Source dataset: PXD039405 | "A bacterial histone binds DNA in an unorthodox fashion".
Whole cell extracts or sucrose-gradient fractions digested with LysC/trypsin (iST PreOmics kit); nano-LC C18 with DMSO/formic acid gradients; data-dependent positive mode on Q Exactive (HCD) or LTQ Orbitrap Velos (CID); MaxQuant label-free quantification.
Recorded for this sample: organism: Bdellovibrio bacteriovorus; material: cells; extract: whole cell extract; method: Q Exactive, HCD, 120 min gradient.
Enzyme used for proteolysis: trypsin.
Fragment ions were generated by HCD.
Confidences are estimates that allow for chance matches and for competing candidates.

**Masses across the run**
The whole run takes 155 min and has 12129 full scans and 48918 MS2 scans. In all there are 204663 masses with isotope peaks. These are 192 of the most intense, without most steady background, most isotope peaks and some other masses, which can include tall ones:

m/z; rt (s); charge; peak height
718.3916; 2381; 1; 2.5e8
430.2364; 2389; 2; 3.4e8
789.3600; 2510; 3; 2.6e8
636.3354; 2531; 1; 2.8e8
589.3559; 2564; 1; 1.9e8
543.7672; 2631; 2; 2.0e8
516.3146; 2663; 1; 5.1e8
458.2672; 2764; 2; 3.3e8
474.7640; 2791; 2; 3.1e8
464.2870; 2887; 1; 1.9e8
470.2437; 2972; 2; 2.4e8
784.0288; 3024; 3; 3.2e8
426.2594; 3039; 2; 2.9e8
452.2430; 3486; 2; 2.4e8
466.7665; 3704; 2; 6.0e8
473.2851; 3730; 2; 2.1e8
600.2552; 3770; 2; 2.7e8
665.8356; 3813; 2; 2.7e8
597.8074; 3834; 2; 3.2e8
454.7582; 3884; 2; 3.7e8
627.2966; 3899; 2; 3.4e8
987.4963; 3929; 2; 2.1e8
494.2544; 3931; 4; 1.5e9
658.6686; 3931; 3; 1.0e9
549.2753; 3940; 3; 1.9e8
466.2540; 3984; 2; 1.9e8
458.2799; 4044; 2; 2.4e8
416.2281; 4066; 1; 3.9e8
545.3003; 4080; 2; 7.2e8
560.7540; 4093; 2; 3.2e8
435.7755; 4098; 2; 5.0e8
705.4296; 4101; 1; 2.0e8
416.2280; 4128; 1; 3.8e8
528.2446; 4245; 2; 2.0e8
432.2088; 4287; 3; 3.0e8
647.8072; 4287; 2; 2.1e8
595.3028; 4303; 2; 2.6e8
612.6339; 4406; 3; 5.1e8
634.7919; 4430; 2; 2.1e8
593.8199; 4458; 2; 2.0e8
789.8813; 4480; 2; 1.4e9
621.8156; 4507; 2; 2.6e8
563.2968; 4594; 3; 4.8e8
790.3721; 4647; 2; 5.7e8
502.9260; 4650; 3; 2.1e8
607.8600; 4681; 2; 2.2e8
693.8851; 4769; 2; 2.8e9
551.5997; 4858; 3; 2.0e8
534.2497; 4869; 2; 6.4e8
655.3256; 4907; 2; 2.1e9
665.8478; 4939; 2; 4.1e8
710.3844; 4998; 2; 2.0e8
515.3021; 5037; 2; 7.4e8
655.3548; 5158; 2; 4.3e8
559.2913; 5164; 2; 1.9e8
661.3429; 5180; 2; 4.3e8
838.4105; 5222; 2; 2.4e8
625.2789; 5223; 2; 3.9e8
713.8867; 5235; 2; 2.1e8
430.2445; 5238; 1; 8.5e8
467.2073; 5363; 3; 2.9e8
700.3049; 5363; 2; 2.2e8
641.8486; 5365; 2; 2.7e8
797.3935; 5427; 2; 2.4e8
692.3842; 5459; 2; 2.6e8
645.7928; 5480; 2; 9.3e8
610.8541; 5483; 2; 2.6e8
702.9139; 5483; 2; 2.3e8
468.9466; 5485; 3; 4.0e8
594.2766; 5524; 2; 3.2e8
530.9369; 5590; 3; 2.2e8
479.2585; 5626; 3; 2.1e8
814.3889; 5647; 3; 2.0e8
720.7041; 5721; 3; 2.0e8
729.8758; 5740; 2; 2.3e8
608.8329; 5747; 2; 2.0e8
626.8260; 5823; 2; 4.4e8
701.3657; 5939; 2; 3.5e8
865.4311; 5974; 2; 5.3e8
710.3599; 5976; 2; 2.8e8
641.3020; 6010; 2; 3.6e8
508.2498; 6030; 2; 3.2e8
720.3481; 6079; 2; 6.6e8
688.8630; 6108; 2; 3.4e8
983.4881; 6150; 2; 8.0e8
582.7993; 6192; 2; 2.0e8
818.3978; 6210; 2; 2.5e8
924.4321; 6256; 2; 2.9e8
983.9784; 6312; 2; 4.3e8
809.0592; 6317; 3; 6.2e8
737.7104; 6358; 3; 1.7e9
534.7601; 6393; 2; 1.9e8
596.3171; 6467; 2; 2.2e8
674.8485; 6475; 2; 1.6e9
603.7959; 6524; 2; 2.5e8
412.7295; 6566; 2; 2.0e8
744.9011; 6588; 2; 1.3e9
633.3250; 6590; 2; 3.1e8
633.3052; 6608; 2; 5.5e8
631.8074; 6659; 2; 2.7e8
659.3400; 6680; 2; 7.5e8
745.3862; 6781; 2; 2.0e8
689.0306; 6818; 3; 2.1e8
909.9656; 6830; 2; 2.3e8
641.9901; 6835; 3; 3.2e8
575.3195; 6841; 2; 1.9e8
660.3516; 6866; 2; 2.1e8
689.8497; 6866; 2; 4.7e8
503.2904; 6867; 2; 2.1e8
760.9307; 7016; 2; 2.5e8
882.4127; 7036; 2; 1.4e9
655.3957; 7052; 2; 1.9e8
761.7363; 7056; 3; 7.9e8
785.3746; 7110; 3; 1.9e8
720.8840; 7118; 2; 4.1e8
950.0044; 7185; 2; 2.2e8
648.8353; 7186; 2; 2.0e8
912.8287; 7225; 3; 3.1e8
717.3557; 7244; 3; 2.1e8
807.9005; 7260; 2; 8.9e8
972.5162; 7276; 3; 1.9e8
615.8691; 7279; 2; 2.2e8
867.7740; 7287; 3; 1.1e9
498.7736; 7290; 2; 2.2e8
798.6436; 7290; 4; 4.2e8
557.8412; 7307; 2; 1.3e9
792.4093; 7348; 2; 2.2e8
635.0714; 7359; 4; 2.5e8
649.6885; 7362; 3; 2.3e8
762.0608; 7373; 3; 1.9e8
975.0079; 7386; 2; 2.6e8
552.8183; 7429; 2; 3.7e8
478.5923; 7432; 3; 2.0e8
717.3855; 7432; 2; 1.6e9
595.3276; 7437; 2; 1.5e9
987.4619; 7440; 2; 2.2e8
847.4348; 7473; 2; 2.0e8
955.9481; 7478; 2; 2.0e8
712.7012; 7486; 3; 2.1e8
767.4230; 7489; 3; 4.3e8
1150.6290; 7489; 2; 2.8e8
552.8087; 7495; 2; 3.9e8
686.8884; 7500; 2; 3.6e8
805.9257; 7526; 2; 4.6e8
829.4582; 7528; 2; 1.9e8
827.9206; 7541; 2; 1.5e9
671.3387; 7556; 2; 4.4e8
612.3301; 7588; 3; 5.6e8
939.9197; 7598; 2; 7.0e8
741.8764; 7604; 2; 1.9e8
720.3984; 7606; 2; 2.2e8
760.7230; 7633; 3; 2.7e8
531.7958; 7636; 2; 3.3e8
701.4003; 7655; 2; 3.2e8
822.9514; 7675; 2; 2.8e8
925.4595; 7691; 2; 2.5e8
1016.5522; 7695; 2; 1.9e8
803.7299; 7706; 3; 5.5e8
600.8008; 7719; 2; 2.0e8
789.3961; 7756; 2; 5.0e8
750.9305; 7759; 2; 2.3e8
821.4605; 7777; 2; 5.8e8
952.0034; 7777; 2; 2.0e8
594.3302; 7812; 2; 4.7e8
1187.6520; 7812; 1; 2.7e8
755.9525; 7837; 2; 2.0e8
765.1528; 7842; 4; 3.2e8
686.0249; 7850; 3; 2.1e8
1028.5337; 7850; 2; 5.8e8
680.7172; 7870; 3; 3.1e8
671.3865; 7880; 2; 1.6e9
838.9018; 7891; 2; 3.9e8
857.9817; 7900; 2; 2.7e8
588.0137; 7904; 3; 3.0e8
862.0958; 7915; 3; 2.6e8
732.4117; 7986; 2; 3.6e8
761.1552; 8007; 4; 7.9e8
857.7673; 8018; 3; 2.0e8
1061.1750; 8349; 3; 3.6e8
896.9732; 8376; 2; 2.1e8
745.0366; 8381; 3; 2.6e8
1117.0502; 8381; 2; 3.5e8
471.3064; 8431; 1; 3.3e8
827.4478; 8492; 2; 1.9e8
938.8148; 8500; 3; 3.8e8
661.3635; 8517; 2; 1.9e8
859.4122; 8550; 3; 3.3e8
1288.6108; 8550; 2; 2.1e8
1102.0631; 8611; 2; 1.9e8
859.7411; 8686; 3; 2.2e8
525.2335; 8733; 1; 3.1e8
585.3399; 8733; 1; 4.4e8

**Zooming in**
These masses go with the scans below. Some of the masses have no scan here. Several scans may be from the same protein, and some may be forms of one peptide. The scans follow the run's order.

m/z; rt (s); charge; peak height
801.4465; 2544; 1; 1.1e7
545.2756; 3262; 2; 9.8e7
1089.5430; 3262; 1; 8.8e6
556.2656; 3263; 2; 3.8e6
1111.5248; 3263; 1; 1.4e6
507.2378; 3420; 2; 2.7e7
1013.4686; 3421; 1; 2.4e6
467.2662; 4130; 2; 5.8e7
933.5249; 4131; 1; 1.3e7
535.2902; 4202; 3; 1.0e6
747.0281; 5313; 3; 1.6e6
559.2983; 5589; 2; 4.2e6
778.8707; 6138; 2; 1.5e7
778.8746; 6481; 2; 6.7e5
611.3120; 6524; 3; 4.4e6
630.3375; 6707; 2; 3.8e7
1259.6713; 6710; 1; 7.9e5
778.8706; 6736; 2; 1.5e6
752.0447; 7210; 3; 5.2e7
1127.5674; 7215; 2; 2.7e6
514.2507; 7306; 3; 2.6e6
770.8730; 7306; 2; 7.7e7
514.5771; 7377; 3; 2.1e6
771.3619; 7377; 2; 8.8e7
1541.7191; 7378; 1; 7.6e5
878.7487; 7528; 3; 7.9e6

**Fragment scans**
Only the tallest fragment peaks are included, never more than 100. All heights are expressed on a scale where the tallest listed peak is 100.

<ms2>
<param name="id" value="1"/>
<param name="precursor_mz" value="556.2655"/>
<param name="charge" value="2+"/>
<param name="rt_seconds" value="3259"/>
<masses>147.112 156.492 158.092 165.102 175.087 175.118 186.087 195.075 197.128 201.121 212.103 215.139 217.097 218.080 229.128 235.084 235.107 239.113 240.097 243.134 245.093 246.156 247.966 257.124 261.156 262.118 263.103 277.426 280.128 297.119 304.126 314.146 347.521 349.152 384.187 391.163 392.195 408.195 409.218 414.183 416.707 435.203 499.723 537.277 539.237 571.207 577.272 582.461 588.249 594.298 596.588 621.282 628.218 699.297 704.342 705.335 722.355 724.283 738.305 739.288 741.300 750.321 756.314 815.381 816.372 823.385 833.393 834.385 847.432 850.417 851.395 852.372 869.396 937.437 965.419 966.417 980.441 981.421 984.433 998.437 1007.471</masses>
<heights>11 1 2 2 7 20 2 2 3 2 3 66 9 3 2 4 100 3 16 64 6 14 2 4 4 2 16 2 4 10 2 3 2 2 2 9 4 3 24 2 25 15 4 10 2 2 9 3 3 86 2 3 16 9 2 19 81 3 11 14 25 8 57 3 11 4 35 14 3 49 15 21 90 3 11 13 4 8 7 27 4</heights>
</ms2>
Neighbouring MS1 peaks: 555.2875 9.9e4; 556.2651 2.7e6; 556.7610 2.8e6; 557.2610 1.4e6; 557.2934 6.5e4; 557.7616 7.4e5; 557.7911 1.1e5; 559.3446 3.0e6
Ranked matches:
- LEIGGEETNK and a sodium ion in place of a proton (+21.982 Da), position not fixed by the fragments (fairly high, 90%)
Assigned peaks: y1 147.112 | a2 215.139 | b2 243.134 | y2 261.156 | y8++ 435.203 | y9++ 499.723 | b6 621.282 | y6 699.297 | y7-H2O 738.305 | y7-NH3 739.288 | b7 750.321 | y7 756.314 | y8-H2O 851.395 | y8-NH3 852.372 | y8 869.396 | b9 965.419 | b9 iso1 966.417 | y9-H2O 980.441 | y9-NH3 981.421 | y9 998.437

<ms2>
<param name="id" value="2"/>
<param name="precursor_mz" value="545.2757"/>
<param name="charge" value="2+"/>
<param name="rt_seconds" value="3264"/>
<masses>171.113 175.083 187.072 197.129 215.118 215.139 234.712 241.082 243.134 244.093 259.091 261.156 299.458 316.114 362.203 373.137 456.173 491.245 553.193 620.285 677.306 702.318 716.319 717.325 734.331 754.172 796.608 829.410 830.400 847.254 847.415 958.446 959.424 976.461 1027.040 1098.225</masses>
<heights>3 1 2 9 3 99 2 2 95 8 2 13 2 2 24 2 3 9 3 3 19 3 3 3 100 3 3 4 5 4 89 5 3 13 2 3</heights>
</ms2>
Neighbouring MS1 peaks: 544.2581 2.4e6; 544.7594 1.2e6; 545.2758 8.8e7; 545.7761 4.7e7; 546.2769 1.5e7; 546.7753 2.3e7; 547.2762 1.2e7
Compared with scan 1, this peptide measures about 21.98 Da lighter. Shared peaks include scan 1's b2 and y2. Shifted by that mass: that scan's y6 to 677.306, y7 to 734.331, y8 to 847.415, y9 to 976.461.
Ranked matches:
- LEIGGEETNK (high, 99%)
Assigned peaks: internal-IG 171.113 | internal-GE 187.072 | a2 215.139 | internal-EE-H2O 241.082 | b2 243.134 | internal-GGE 244.093 | internal-EE 259.091 | y2 261.156 | internal-GEE 316.114 | y3 362.203 | internal-GGEE 373.137 | y4 491.245 | y5 620.285 | y6 677.306 | y7-H2O 716.319 | y7 734.331 | y8-H2O 829.410 | y8 847.415 | y9-H2O 958.446 | y9-NH3 959.424 | y9 976.461

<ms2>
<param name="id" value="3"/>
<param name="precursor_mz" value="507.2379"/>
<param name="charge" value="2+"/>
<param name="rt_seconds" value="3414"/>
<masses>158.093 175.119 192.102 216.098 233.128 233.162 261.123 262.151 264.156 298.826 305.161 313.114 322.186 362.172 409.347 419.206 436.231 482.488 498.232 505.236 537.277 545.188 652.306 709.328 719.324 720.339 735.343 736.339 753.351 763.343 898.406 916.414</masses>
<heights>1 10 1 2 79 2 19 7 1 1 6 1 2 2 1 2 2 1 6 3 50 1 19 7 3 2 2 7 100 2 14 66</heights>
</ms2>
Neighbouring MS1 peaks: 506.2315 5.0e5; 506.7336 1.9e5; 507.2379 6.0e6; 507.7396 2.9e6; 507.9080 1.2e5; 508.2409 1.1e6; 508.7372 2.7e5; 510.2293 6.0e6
Ranked matches:
- PYTDTNFR (high, 99%)
Assigned peaks: y1-NH3 158.093 | y1 175.119 | internal-TN 216.098 | a2 233.128 | b2 261.123 | y2-NH3 305.161 | y2 322.186 | b3 362.172 | y3-NH3 419.206 | y3 436.231 | parent-H2O++ 498.232 | y4 537.277 | y5 652.306 | y6-H2O 735.343 | y6 753.351 | y7-H2O 898.406 | y7 916.414

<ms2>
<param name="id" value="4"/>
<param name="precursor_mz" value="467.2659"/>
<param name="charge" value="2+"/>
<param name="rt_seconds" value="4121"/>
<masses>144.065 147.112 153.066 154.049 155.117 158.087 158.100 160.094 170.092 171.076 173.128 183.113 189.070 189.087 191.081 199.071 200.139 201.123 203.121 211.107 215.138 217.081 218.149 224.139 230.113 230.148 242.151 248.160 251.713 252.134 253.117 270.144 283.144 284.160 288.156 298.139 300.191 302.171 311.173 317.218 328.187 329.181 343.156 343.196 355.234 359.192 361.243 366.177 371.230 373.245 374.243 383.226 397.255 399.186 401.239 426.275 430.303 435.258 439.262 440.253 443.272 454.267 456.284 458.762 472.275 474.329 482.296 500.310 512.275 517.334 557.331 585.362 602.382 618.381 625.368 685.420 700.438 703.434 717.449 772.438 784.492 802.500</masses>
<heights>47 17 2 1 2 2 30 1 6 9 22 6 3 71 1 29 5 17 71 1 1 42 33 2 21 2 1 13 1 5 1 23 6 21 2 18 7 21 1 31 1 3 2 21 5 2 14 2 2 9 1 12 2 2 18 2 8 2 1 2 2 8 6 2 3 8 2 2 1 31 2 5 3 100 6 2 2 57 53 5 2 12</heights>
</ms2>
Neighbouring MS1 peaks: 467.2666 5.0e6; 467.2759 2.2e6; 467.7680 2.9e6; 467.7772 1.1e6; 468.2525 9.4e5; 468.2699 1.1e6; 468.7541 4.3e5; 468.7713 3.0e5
Ranked matches:
- DTVTSIVAK (high, 99%)
Assigned peaks: y1 147.112 | a2 189.087 | b2-H2O 199.071 | y2-H2O 200.139 | y2-NH3 201.123 | b2 217.081 | y2 218.149 | internal-TVT-H2O 284.160 | a3 288.156 | b3-H2O 298.139 | y3-NH3 300.191 | internal-TVT 302.171 | y3 317.218 | internal-SIVA 371.230 | b4-H2O 399.186 | y8-NH3++ 401.239 | y4 430.303 | y5-NH3 500.310 | y5 517.334 | y6 618.381 | y7 717.449
Likely co-fragmented peptide: MVTQILTK (2+), giving y2 248.160 | y3 361.243 | y4 474.329 | y5 602.382 | y6 703.434 | y7 802.500

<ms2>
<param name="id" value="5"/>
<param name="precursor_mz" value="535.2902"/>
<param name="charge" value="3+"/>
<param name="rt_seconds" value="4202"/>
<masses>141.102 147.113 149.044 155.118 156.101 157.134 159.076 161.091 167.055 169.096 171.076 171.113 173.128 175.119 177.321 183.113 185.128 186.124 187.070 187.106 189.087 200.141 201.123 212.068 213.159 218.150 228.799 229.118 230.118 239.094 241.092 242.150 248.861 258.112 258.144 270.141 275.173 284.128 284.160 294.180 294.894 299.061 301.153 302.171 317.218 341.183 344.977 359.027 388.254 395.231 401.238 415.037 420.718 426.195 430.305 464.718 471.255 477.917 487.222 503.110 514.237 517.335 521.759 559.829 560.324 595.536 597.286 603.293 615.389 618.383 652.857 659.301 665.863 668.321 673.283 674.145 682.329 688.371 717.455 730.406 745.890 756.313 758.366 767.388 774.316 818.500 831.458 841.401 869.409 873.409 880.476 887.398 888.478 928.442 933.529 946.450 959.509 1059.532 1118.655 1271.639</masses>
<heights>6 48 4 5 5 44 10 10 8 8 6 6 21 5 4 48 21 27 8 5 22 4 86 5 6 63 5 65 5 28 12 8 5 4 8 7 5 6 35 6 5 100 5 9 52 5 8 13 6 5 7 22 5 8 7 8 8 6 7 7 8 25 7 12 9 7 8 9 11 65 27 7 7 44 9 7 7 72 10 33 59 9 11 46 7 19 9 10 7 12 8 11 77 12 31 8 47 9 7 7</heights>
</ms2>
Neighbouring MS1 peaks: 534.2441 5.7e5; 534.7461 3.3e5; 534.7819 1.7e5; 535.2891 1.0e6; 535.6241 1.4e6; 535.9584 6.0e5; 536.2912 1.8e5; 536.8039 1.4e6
Compared with scan 4, this peptide measures about 670.33 Da heavier. The peaks in common include scan 4's y1, y2, y3, y4, y5, y6 and y7. Moved by the same mass: scan 4's b2 to 887.398 (b8 here).
Ranked matches:
- LDAGEK[Carbamidomethyl]DTVTSIVAK (fairly high, 90%)
Assigned peaks: y1 147.113 | y2-H2O 200.141 | a2 201.123 | y2 218.150 | b2 229.118 | internal-TVT-H2O 284.160 | internal-TVT 302.171 | y3 317.218 | y8-NH3++ 401.238 | y4 430.305 | y5 517.335 | y10++ 559.829 | y6 618.383 | y12++ 652.857 | y13++ 688.371 | y7 717.455 | y14++ 745.890 | y8 818.500 | b8-H2O 869.409 | b8 887.398 | y9 933.529 | y10 1118.655

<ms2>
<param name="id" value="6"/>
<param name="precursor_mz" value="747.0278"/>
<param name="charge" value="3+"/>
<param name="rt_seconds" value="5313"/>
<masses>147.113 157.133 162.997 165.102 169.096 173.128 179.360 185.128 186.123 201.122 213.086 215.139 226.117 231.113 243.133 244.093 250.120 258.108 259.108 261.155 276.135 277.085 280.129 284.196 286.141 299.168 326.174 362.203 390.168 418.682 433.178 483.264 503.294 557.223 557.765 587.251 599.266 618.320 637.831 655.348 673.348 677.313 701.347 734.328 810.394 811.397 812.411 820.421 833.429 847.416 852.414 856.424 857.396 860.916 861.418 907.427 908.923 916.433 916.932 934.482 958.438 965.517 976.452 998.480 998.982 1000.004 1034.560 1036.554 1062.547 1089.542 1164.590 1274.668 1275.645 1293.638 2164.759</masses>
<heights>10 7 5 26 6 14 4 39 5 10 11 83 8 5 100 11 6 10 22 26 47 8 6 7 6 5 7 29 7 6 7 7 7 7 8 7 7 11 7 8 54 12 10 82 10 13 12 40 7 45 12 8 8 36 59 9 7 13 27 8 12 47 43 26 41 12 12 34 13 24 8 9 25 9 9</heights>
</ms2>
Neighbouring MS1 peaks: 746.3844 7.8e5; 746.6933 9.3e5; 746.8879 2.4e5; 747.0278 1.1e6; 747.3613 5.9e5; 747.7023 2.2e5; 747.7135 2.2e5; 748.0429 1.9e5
Relative to scan 2, this peptide measures about 1149.52 Da heavier. Shared peaks include that scan's b2, y2, y3, y6, y7, y8 and y9.
Ranked matches:
- LEFQTSEEK[Carboxymethyl]LEIGGEETNK (medium, 75%)
- something else (very low, 25%)
Assigned peaks: y1 147.113 | a2 215.139 | b2 243.133 | internal-GGE 244.093 | y2 261.155 | internal-FQ 276.135 | y3 362.203 | y6 677.313 | y7 734.328 | b14++ 810.394 | y8 847.416 | y15-H2O++ 852.414 | y15++ 861.418 | y16-H2O++ 916.433 | y16-NH3++ 916.932 | y9-H2O 958.438 | y9 976.452 | y17++ 998.982 | y10 1089.542 | y11 1275.645

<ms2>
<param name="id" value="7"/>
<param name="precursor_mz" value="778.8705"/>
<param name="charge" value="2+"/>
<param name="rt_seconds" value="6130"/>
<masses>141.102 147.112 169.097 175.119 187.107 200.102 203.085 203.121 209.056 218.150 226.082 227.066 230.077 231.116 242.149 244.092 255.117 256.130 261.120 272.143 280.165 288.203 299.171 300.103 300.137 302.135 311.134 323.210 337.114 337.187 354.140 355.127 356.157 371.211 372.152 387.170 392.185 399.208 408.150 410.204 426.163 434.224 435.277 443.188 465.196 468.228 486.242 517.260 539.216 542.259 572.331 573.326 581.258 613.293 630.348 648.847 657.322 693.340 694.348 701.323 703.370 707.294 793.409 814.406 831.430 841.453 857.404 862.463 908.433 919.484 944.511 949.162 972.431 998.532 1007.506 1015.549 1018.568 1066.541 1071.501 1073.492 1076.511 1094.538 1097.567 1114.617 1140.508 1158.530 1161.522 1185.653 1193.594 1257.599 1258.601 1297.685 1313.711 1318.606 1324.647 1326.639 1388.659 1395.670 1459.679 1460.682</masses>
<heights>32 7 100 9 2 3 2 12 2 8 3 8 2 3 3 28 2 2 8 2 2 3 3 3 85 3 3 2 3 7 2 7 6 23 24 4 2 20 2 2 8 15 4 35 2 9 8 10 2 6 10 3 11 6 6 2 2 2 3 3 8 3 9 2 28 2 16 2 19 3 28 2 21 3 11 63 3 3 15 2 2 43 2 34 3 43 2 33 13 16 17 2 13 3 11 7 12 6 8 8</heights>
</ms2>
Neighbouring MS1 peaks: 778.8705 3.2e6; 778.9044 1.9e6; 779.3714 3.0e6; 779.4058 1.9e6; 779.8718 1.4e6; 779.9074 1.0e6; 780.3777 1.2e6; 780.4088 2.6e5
Ranked matches:
- PAMVSVDYLM[Oxidation]SEAK (high, 99%)
Assigned peaks: a2 141.102 | y1 147.112 | b2 169.097 | y2 218.150 | a3 272.143 | b3 300.137 | internal-SVD 302.135 | a4 371.211 | b4 399.208 | y4 434.224 | internal-SVDY 465.196 | b5-H2O 468.228 | b5 486.242 | y5-CH4SO 517.260 | internal-DYLM[Oxidation] 539.216 | y5 581.258 | y6-CH4SO 630.348 | y6 694.348 | y7-CH4SO 793.409 | y7 857.404 | y8-CH4SO 908.433 | y8 972.431 | y9-CH4SO 1007.506 | y9 1071.501 | y10-CH4SO 1094.538 | y10-H2O 1140.508 | y10 1158.530 | y11 1257.599 | y11 iso1 1258.601 | y12-CH4SO 1324.647 | y12 1388.659 | y13 1459.679 | y13 iso1 1460.682

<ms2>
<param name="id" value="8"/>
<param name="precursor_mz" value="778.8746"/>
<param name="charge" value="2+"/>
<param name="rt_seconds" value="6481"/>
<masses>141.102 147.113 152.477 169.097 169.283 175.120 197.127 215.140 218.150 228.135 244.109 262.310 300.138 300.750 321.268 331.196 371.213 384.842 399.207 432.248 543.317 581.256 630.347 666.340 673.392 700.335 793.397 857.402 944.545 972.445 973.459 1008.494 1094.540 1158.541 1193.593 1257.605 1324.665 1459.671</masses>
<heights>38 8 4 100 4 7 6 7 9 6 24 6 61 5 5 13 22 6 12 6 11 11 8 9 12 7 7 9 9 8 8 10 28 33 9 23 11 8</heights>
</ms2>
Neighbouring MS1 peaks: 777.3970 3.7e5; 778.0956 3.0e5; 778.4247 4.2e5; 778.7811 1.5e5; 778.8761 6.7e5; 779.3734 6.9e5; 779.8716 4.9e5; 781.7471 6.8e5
The same precursor as scan 7, but 6 min later. The peaks in common include scan 7's y1, y2, y5, y7, y8, y10, y11 and y13.
Ranked matches:
- PAMVSVDYLM[Oxidation]SEAK (fairly high, 90%)
Assigned peaks: a2 141.102 | y1 147.113 | b2 169.097 | y2 218.150 | b3 300.138 | a4 371.213 | b4 399.207 | y5 581.256 | y6-CH4SO 630.347 | b7 700.335 | y7 857.402 | y8 972.445 | y10-CH4SO 1094.540 | y10 1158.541 | y11 1257.605 | y13 1459.671

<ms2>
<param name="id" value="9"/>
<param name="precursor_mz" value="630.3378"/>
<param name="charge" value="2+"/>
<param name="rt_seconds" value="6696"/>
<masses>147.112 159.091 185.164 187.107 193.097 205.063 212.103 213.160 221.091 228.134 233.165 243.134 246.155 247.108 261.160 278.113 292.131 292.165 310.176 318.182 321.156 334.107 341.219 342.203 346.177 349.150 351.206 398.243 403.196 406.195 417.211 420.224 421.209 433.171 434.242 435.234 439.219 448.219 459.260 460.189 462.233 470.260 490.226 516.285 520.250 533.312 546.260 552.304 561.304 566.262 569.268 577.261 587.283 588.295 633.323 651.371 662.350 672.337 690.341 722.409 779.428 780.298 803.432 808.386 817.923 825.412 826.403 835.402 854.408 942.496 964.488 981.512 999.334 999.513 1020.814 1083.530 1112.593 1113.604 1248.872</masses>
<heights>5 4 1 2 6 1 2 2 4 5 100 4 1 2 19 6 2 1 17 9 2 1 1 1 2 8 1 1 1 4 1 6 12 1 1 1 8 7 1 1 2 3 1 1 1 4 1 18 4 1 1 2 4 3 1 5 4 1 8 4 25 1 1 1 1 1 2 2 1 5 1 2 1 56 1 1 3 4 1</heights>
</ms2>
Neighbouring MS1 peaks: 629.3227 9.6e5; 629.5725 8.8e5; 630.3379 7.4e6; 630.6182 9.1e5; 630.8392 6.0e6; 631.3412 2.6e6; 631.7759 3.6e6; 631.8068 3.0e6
Ranked matches:
- FIGYGAVLEYK (high, 99%)
Assigned peaks: y1 147.112 | internal-VL-CO 185.164 | internal-GY-CO 193.097 | internal-VL 213.160 | internal-GY 221.091 | internal-GAV 228.134 | a2 233.165 | internal-LE 243.134 | b2 261.160 | internal-GYG 278.113 | internal-YGA 292.131 | y2-H2O 292.165 | y2 310.176 | b3 318.182 | internal-GAVL 341.219 | internal-VLE 342.203 | internal-GYGA 349.150 | internal-LEY 406.195 | y3-H2O 421.209 | y3 439.219 | b5-H2O 520.250 | y4 552.304 | y5 651.371 | y6 722.409 | y7 779.428 | y8 942.496 | y9-H2O 981.512 | y9 999.513 | y10 1112.593 | y10 iso1 1113.604

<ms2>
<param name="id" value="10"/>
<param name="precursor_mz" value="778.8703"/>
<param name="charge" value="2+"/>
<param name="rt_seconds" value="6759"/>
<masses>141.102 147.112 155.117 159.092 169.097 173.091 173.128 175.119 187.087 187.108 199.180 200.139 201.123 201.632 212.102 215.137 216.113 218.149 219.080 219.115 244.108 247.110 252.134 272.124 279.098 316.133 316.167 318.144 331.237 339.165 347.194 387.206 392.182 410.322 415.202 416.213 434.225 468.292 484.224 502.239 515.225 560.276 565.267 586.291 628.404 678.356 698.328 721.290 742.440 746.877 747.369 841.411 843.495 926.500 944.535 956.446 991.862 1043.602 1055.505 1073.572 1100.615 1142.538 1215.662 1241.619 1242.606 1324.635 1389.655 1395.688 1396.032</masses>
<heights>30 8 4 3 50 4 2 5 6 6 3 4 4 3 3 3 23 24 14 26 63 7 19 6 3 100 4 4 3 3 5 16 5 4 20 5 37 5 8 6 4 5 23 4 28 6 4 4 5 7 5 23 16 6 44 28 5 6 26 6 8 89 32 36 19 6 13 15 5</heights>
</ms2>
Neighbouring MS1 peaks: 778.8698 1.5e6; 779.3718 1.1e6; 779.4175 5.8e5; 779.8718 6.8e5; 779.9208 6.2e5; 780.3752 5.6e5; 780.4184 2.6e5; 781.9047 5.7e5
The same precursor as scan 7, but 10 min later. A modification may sit on another residue here, which would move the fragments between the two sites. Recurring here: that scan's b2, y1, y2 and y4.
Ranked matches:
- PAM[Oxidation]VSVDYLMSEAK (high, 99%)
Assigned peaks: a2 141.102 | y1 147.112 | b2 169.097 | internal-VS 187.108 | y2-H2O 200.139 | y2-NH3 201.123 | y2 218.149 | internal-AM[Oxidation] 219.080 | internal-M[Oxidation]V-CO 219.115 | internal-M[Oxidation]V 247.110 | b3-CH4SO 252.134 | internal-DY 279.098 | b3 316.133 | y3 347.194 | a4 387.206 | internal-DYL 392.182 | b4 415.202 | y4-H2O 416.213 | y4 434.225 | b5-H2O 484.224 | b5 502.239 | y5 565.267 | y6 678.356 | b7-H2O 698.328 | parent-CH4SO++ 746.877 | y7 841.411 | y8 956.446 | y9 1055.505 | y10 1142.538 | y11 1241.619 | y13-CH4SO 1395.688

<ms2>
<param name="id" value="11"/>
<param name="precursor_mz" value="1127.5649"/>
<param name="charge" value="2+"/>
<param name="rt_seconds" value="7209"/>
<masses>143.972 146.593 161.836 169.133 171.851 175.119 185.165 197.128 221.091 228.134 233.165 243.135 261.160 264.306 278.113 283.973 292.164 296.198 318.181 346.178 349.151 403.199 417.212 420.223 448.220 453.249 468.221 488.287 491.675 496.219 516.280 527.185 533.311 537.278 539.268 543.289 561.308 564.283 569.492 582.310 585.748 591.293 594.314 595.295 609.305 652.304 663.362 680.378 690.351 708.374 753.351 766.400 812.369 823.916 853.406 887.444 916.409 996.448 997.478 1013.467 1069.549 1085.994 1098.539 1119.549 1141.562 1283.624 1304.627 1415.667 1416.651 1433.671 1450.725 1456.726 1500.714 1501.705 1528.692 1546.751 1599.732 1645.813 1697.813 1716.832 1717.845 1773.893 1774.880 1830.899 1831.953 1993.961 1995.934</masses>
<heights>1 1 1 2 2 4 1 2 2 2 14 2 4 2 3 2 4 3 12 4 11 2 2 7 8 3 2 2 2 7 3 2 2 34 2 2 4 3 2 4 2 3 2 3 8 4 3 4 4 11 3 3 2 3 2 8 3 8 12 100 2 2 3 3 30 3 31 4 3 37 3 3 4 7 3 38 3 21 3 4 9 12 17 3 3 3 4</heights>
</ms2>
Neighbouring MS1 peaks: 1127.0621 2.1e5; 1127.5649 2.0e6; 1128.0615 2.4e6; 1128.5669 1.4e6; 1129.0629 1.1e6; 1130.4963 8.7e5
Against scan 9, the neutral mass is about 994.45 Da heavier. Recurring here: scan 9's b2 and b3. Moved by the same mass: scan 9's y1 to 1141.562 (y9 here), y2 to 1304.627 (y10 here), y3 to 1433.671 (y11 here), y4 to 1546.751 (y12 here), y5 to 1645.813 (y13 here).
Ranked matches:
- FIGYGAVLEYKPYTDTNFR (high, 99%)
Assigned peaks: y1 175.119 | internal-GY 221.091 | internal-GAV 228.134 | a2 233.165 | internal-LE 243.135 | b2 261.160 | internal-GYG 278.113 | internal-YK 292.164 | b3 318.181 | internal-GYGA 349.151 | y4 537.278 | b6-H2O 591.293 | b6 609.305 | y5 652.304 | a7 680.378 | b7 708.374 | y6 753.351 | y15++ 887.444 | y7 916.409 | y8-NH3 996.448 | y17++ 997.478 | y8 1013.467 | y9 1141.562 | y10 1304.627 | y11-H2O 1415.667 | y11-NH3 1416.651 | y11 1433.671 | y12 1546.751 | y13 1645.813 | b15 1717.845 | y15 1773.893 | y17 1993.961

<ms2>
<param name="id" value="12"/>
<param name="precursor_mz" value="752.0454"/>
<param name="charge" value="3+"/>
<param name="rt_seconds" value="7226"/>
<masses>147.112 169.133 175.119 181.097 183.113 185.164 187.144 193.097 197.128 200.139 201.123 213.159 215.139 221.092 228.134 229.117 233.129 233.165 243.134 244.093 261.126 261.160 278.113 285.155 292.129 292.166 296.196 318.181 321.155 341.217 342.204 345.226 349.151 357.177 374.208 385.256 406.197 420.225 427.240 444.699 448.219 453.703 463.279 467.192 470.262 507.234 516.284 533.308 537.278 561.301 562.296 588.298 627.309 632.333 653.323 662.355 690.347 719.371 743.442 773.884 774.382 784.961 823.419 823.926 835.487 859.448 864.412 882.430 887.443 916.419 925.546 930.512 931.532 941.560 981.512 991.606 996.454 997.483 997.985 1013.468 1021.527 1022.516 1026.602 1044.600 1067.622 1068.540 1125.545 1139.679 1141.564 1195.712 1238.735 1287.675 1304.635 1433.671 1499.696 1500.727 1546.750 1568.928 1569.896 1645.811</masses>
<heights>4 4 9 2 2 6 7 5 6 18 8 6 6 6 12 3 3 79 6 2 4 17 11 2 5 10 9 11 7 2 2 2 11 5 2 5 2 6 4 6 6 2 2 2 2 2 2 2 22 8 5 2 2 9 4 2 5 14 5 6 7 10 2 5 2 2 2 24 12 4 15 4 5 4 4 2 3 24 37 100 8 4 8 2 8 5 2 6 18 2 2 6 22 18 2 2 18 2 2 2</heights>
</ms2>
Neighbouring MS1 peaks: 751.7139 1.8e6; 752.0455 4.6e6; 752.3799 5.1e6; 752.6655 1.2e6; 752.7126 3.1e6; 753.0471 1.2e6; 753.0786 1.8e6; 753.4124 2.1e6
The same neutral mass as scan 11, at another charge and at about the same time. The peaks in common include that scan's y8, y9, y10, y11, y12, y13, y15++ and y17++.
Ranked matches:
- FIGYGAVLEYKPYTDTNFR (high, 99%)
Assigned peaks: y1 175.119 | internal-VL-CO 185.164 | internal-GY-CO 193.097 | internal-VL 213.159 | internal-LE-CO 215.139 | internal-GY 221.092 | internal-GAV 228.134 | internal-PY-CO 233.129 | a2 233.165 | internal-LE 243.134 | internal-PY 261.126 | b2 261.160 | internal-GYG 278.113 | internal-YGA 292.129 | internal-YK 292.166 | b3 318.181 | internal-GAVL 341.217 | internal-VLE 342.204 | internal-GYGA 349.151 | internal-LEY 406.197 | y8++ 507.234 | y4 537.278 | y12++ 773.884 | y12++ iso1 774.382 | y13++ 823.419 | y15++ 887.443 | y7 916.419 | y8-NH3 996.454 | y17++ 997.483 | y17++ iso1 997.985 | y8 1013.468 | y9 1141.564 | y10 1304.635 | y11 1433.671 | y12 1546.750 | y13 1645.811

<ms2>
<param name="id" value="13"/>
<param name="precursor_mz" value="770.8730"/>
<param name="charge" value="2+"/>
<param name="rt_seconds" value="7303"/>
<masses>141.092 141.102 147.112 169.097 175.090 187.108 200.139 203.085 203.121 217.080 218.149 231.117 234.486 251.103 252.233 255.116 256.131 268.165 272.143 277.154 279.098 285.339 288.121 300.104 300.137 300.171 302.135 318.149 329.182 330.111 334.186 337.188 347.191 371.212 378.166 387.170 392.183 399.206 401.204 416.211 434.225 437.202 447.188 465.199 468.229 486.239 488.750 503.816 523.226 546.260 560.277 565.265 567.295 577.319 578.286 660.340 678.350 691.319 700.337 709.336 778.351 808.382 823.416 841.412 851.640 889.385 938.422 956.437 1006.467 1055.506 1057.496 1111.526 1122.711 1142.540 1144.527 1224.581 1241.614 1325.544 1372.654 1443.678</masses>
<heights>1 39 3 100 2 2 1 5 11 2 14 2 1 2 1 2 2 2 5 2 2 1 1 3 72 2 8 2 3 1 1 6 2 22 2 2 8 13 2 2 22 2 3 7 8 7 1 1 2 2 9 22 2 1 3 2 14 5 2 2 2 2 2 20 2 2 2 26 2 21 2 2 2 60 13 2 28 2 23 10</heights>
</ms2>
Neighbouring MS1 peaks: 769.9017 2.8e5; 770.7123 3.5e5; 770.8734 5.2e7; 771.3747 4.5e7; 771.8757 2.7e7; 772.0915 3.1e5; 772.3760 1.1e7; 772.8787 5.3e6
Compared with scan 10, this peptide measures about 15.99 Da lighter. Recurring here: that scan's y4, y5, y6, y7, y8, y9, y10 and y11. Moved by the same mass: scan 10's b3 to 300.137, b4 to 399.206, b5 to 486.239.
Ranked matches:
- PAMVSVDYLMSEAK (high, 99%)
Assigned peaks: a2 141.102 | y1 147.112 | b2 169.097 | internal-AM-CO 175.090 | internal-VS 187.108 | y2-H2O 200.139 | internal-AM 203.085 | internal-MV-CO 203.121 | internal-SE 217.080 | y2 218.149 | internal-MV 231.117 | internal-DY-CO 251.103 | a3 272.143 | internal-YL 277.154 | internal-DY 279.098 | internal-SEA 288.121 | b3 300.137 | internal-SVD 302.135 | internal-MVS 318.149 | y3-H2O 329.182 | y3 347.191 | a4 371.212 | internal-VDY 378.166 | internal-DYL 392.183 | b4 399.206 | internal-VSVD 401.204 | y4-H2O 416.211 | y4 434.225 | internal-SVDY 465.199 | b5-H2O 468.229 | b5 486.239 | internal-DYLM 523.226 | y5 565.265 | b6-H2O 567.295 | y6-H2O 660.340 | y6 678.350 | b7 700.337 | y7 841.412 | y8-H2O 938.422 | y8 956.437 | y9 1055.506 | y10 1142.540 | y11-NH3 1224.581 | y11 1241.614 | y12 1372.654 | y13 1443.678

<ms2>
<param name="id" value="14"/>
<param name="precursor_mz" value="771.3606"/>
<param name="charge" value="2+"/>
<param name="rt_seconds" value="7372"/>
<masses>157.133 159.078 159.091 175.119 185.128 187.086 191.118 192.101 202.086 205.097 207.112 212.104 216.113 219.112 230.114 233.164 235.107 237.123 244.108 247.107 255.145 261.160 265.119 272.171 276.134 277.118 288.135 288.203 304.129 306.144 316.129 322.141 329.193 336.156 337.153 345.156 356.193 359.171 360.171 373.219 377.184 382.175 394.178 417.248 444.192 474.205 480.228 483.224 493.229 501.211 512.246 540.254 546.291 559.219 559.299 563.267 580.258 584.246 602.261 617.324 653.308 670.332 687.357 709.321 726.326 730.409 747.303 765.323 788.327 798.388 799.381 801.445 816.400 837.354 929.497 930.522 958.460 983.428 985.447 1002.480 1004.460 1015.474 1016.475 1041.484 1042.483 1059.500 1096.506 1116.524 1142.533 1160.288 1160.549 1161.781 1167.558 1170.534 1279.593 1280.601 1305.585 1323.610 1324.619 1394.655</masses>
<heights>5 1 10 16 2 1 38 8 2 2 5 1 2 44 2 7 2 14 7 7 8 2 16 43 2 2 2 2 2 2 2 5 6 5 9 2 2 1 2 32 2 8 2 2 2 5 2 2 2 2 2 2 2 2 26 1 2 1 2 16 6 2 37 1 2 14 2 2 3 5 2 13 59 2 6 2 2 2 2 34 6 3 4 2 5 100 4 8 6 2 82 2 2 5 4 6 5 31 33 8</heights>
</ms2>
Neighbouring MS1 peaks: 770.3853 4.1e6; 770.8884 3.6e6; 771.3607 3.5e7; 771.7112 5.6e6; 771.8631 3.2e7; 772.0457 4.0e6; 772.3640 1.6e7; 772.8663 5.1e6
Ranked matches:
- FAYTGWEQWTPR (high, 99%)
Assigned peaks: internal-TG 159.078 | immonium W 159.091 | y1 175.119 | a2 191.118 | internal-AY-CO 207.112 | internal-GW-CO 216.113 | b2 219.112 | internal-AY 235.107 | internal-YT-CO 237.123 | internal-GW 244.108 | internal-YT-H2O 247.107 | y2-NH3 255.145 | internal-YT 265.119 | y2 272.171 | internal-WT 288.135 | internal-YTG-H2O 304.129 | internal-WE 316.129 | internal-YTG 322.141 | internal-AYT 336.156 | internal-TGW 345.156 | y3-NH3 356.193 | y3 373.219 | b3 382.175 | b4 483.224 | y7-NH3++ 493.229 | internal-GWEQ 501.211 | y4 559.299 | y10-H2O++ 653.308 | y5-NH3 670.332 | y5 687.357 | b6 726.326 | y6-H2O 798.388 | y6 816.400 | b7-H2O 837.354 | b8 983.428 | y7-NH3 985.447 | y7 1002.480 | y8-H2O 1041.484 | y8-NH3 1042.483 | y8 1059.500 | y9-H2O 1142.533 | y9 1160.549 | y10 1323.610 | y10 iso1 1324.619 | y11 1394.655

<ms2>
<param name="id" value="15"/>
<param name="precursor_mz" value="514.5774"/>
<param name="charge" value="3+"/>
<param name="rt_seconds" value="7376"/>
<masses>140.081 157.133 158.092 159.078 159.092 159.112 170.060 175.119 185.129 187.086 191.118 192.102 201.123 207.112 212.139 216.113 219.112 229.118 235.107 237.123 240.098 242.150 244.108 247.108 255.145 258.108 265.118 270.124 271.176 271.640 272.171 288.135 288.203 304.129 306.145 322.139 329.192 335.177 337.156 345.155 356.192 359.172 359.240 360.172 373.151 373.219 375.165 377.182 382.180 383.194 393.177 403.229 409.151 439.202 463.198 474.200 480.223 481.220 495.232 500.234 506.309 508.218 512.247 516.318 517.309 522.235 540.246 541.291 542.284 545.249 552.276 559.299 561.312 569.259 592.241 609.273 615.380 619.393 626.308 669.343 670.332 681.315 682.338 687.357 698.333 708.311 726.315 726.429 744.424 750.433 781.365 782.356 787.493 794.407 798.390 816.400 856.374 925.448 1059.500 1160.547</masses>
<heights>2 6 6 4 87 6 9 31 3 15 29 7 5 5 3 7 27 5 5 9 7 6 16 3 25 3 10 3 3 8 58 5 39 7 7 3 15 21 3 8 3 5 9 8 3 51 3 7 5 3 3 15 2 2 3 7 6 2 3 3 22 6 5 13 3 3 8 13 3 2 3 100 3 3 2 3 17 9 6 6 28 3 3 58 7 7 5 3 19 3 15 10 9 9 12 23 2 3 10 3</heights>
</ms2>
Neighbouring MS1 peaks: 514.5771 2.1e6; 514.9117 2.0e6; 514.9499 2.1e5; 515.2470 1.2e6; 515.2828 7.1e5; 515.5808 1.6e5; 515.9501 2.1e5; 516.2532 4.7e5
Same neutral mass as scan 14, in a different charge state and at about the same time. Recurring here: that scan's y1, y2, y3, y4, y5, y6, y8 and y9.
Ranked matches:
- FAYTGWEQWTPR (high, 99%)
Assigned peaks: y1-NH3 158.092 | internal-TG 159.078 | immonium W 159.092 | y1 175.119 | a2 191.118 | internal-AY-CO 207.112 | internal-GW-CO 216.113 | b2 219.112 | internal-AY 235.107 | internal-YT-CO 237.123 | internal-EQ-H2O 240.098 | internal-GW 244.108 | internal-YT-H2O 247.108 | y2-NH3 255.145 | internal-EQ 258.108 | internal-YT 265.118 | internal-WT-H2O 270.124 | y4-NH3++ 271.640 | y2 272.171 | internal-WT 288.135 | internal-YTG-H2O 304.129 | internal-YTG 322.139 | y5-H2O++ 335.177 | internal-TGW 345.155 | y3-NH3 356.192 | internal-GWE 373.151 | y3 373.219 | b3 382.180 | internal-AYTG 393.177 | internal-TGWE 474.200 | internal-YTGW 508.218 | a5 512.247 | b5-H2O 522.235 | b5 540.246 | y4-H2O 541.291 | y4 559.299 | y5-H2O 669.343 | y5-NH3 670.332 | y5 687.357 | b6-H2O 708.311 | y6-H2O 798.390 | y6 816.400 | y8 1059.500 | y9 1160.547

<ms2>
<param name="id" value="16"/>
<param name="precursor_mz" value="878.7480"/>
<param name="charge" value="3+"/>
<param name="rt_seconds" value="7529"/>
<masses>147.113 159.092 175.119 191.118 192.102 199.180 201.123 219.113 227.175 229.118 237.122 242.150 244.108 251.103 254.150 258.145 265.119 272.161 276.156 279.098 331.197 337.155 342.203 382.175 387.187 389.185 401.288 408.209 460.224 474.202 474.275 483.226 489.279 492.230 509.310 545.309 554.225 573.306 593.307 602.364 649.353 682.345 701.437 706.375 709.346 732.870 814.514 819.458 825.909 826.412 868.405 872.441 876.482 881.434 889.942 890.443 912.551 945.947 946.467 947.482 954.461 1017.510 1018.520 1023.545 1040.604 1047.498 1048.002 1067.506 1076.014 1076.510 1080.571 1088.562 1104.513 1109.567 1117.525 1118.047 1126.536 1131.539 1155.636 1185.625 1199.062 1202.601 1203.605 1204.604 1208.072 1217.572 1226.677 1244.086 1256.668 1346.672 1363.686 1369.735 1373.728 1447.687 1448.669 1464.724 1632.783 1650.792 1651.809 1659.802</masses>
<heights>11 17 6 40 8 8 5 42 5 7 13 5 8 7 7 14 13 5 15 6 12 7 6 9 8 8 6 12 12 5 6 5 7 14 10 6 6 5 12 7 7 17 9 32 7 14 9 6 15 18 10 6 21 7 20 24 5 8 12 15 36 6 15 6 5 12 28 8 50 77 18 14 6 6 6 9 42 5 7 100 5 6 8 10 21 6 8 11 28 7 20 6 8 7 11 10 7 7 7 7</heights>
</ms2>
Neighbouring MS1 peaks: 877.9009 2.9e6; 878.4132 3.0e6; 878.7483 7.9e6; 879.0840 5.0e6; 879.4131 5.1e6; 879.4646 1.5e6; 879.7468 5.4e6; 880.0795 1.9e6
Ranked matches:
- FAYTGWEQWTPRLEFQTSEEK isolated at M+1 (high, 99%)
Assigned peaks: y1 147.113 | immonium W 159.092 | a2 191.118 | b2 219.113 | y2-H2O 258.145 | y2 276.156 | b3 382.175 | y3-H2O 387.187 | b4 483.226 | y4 492.230 | y11++ 682.345 | y12++ 732.870 | y13++ 825.909 | y13++ iso1 826.412 | y7 868.405 | y14-NH3++ 881.434 | y14++ 889.942 | y14++ iso1 890.443 | y15-NH3++ 945.947 | y15++ 954.461 | y16++ 1047.498 | y16++ iso1 1048.002 | y17-NH3++ 1067.506 | y17++ 1076.014 | y17++ iso1 1076.510 | y18-H2O++ 1117.525 | y18++ 1126.536 | y19-H2O++ 1199.062 | y19++ 1208.072 | y11-NH3 1346.672 | y11 1363.686 | y12 1464.724

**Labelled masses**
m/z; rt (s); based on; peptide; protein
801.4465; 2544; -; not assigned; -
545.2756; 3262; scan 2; LEIGGEETNK; Porin (Q6MQK7)
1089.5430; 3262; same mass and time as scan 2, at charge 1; LEIGGEETNK; Porin (Q6MQK7)
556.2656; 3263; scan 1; LEIGGEETNK with a sodium ion in place of a proton (+21.982 Da) (unlocalised); Porin (Q6MQK7)
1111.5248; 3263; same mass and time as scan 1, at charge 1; LEIGGEETNK with a sodium ion in place of a proton (+21.982 Da); the site is not settled; Porin (Q6MQK7)
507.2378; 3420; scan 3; PYTDTNFR; Porin (Q6MQK7)
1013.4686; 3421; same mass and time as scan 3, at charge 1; PYTDTNFR; Porin (Q6MQK7)
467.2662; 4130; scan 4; DTVTSIVAK; Porin (Q6MQK7)
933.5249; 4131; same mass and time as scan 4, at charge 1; DTVTSIVAK; Porin (Q6MQK7)
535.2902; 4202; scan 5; LDAGEK[Carbamidomethyl]DTVTSIVAK; Porin (Q6MQK7)
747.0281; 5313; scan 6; LEFQTSEEK[Carboxymethyl]LEIGGEETNK (uncertain); Porin (Q6MQK7), if the peptide is right
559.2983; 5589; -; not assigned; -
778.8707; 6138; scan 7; PAMVSVDYLM[Oxidation]SEAK; Porin (Q6MQK7)
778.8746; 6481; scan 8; PAMVSVDYLM[Oxidation]SEAK; Porin (Q6MQK7)
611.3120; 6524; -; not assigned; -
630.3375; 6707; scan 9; FIGYGAVLEYK; Porin (Q6MQK7)
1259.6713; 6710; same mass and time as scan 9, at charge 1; FIGYGAVLEYK; Porin (Q6MQK7)
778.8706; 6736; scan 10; PAM[Oxidation]VSVDYLMSEAK; Porin (Q6MQK7)
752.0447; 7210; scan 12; FIGYGAVLEYKPYTDTNFR; Porin (Q6MQK7)
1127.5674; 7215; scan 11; FIGYGAVLEYKPYTDTNFR; Porin (Q6MQK7)
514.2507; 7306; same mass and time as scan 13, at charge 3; PAMVSVDYLMSEAK; Porin (Q6MQK7)
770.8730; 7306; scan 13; PAMVSVDYLMSEAK; Porin (Q6MQK7)
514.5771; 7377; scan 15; FAYTGWEQWTPR; Porin (Q6MQK7)
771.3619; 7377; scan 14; FAYTGWEQWTPR; Porin (Q6MQK7)
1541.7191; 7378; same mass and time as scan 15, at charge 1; FAYTGWEQWTPR; Porin (Q6MQK7)
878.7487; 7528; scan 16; FAYTGWEQWTPRLEFQTSEEK isolated at M+1; Porin (Q6MQK7)

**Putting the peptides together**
- Scans 1, 2, 3, 4, 5, 7, 8, 9, 10, 11, 12, 13, 14, 15 and 16: 9 peptides of Porin (Bd0459, Q6MQK7). These scans cover residues 234-312 of its 347 residues. Scan 6 may belong here too.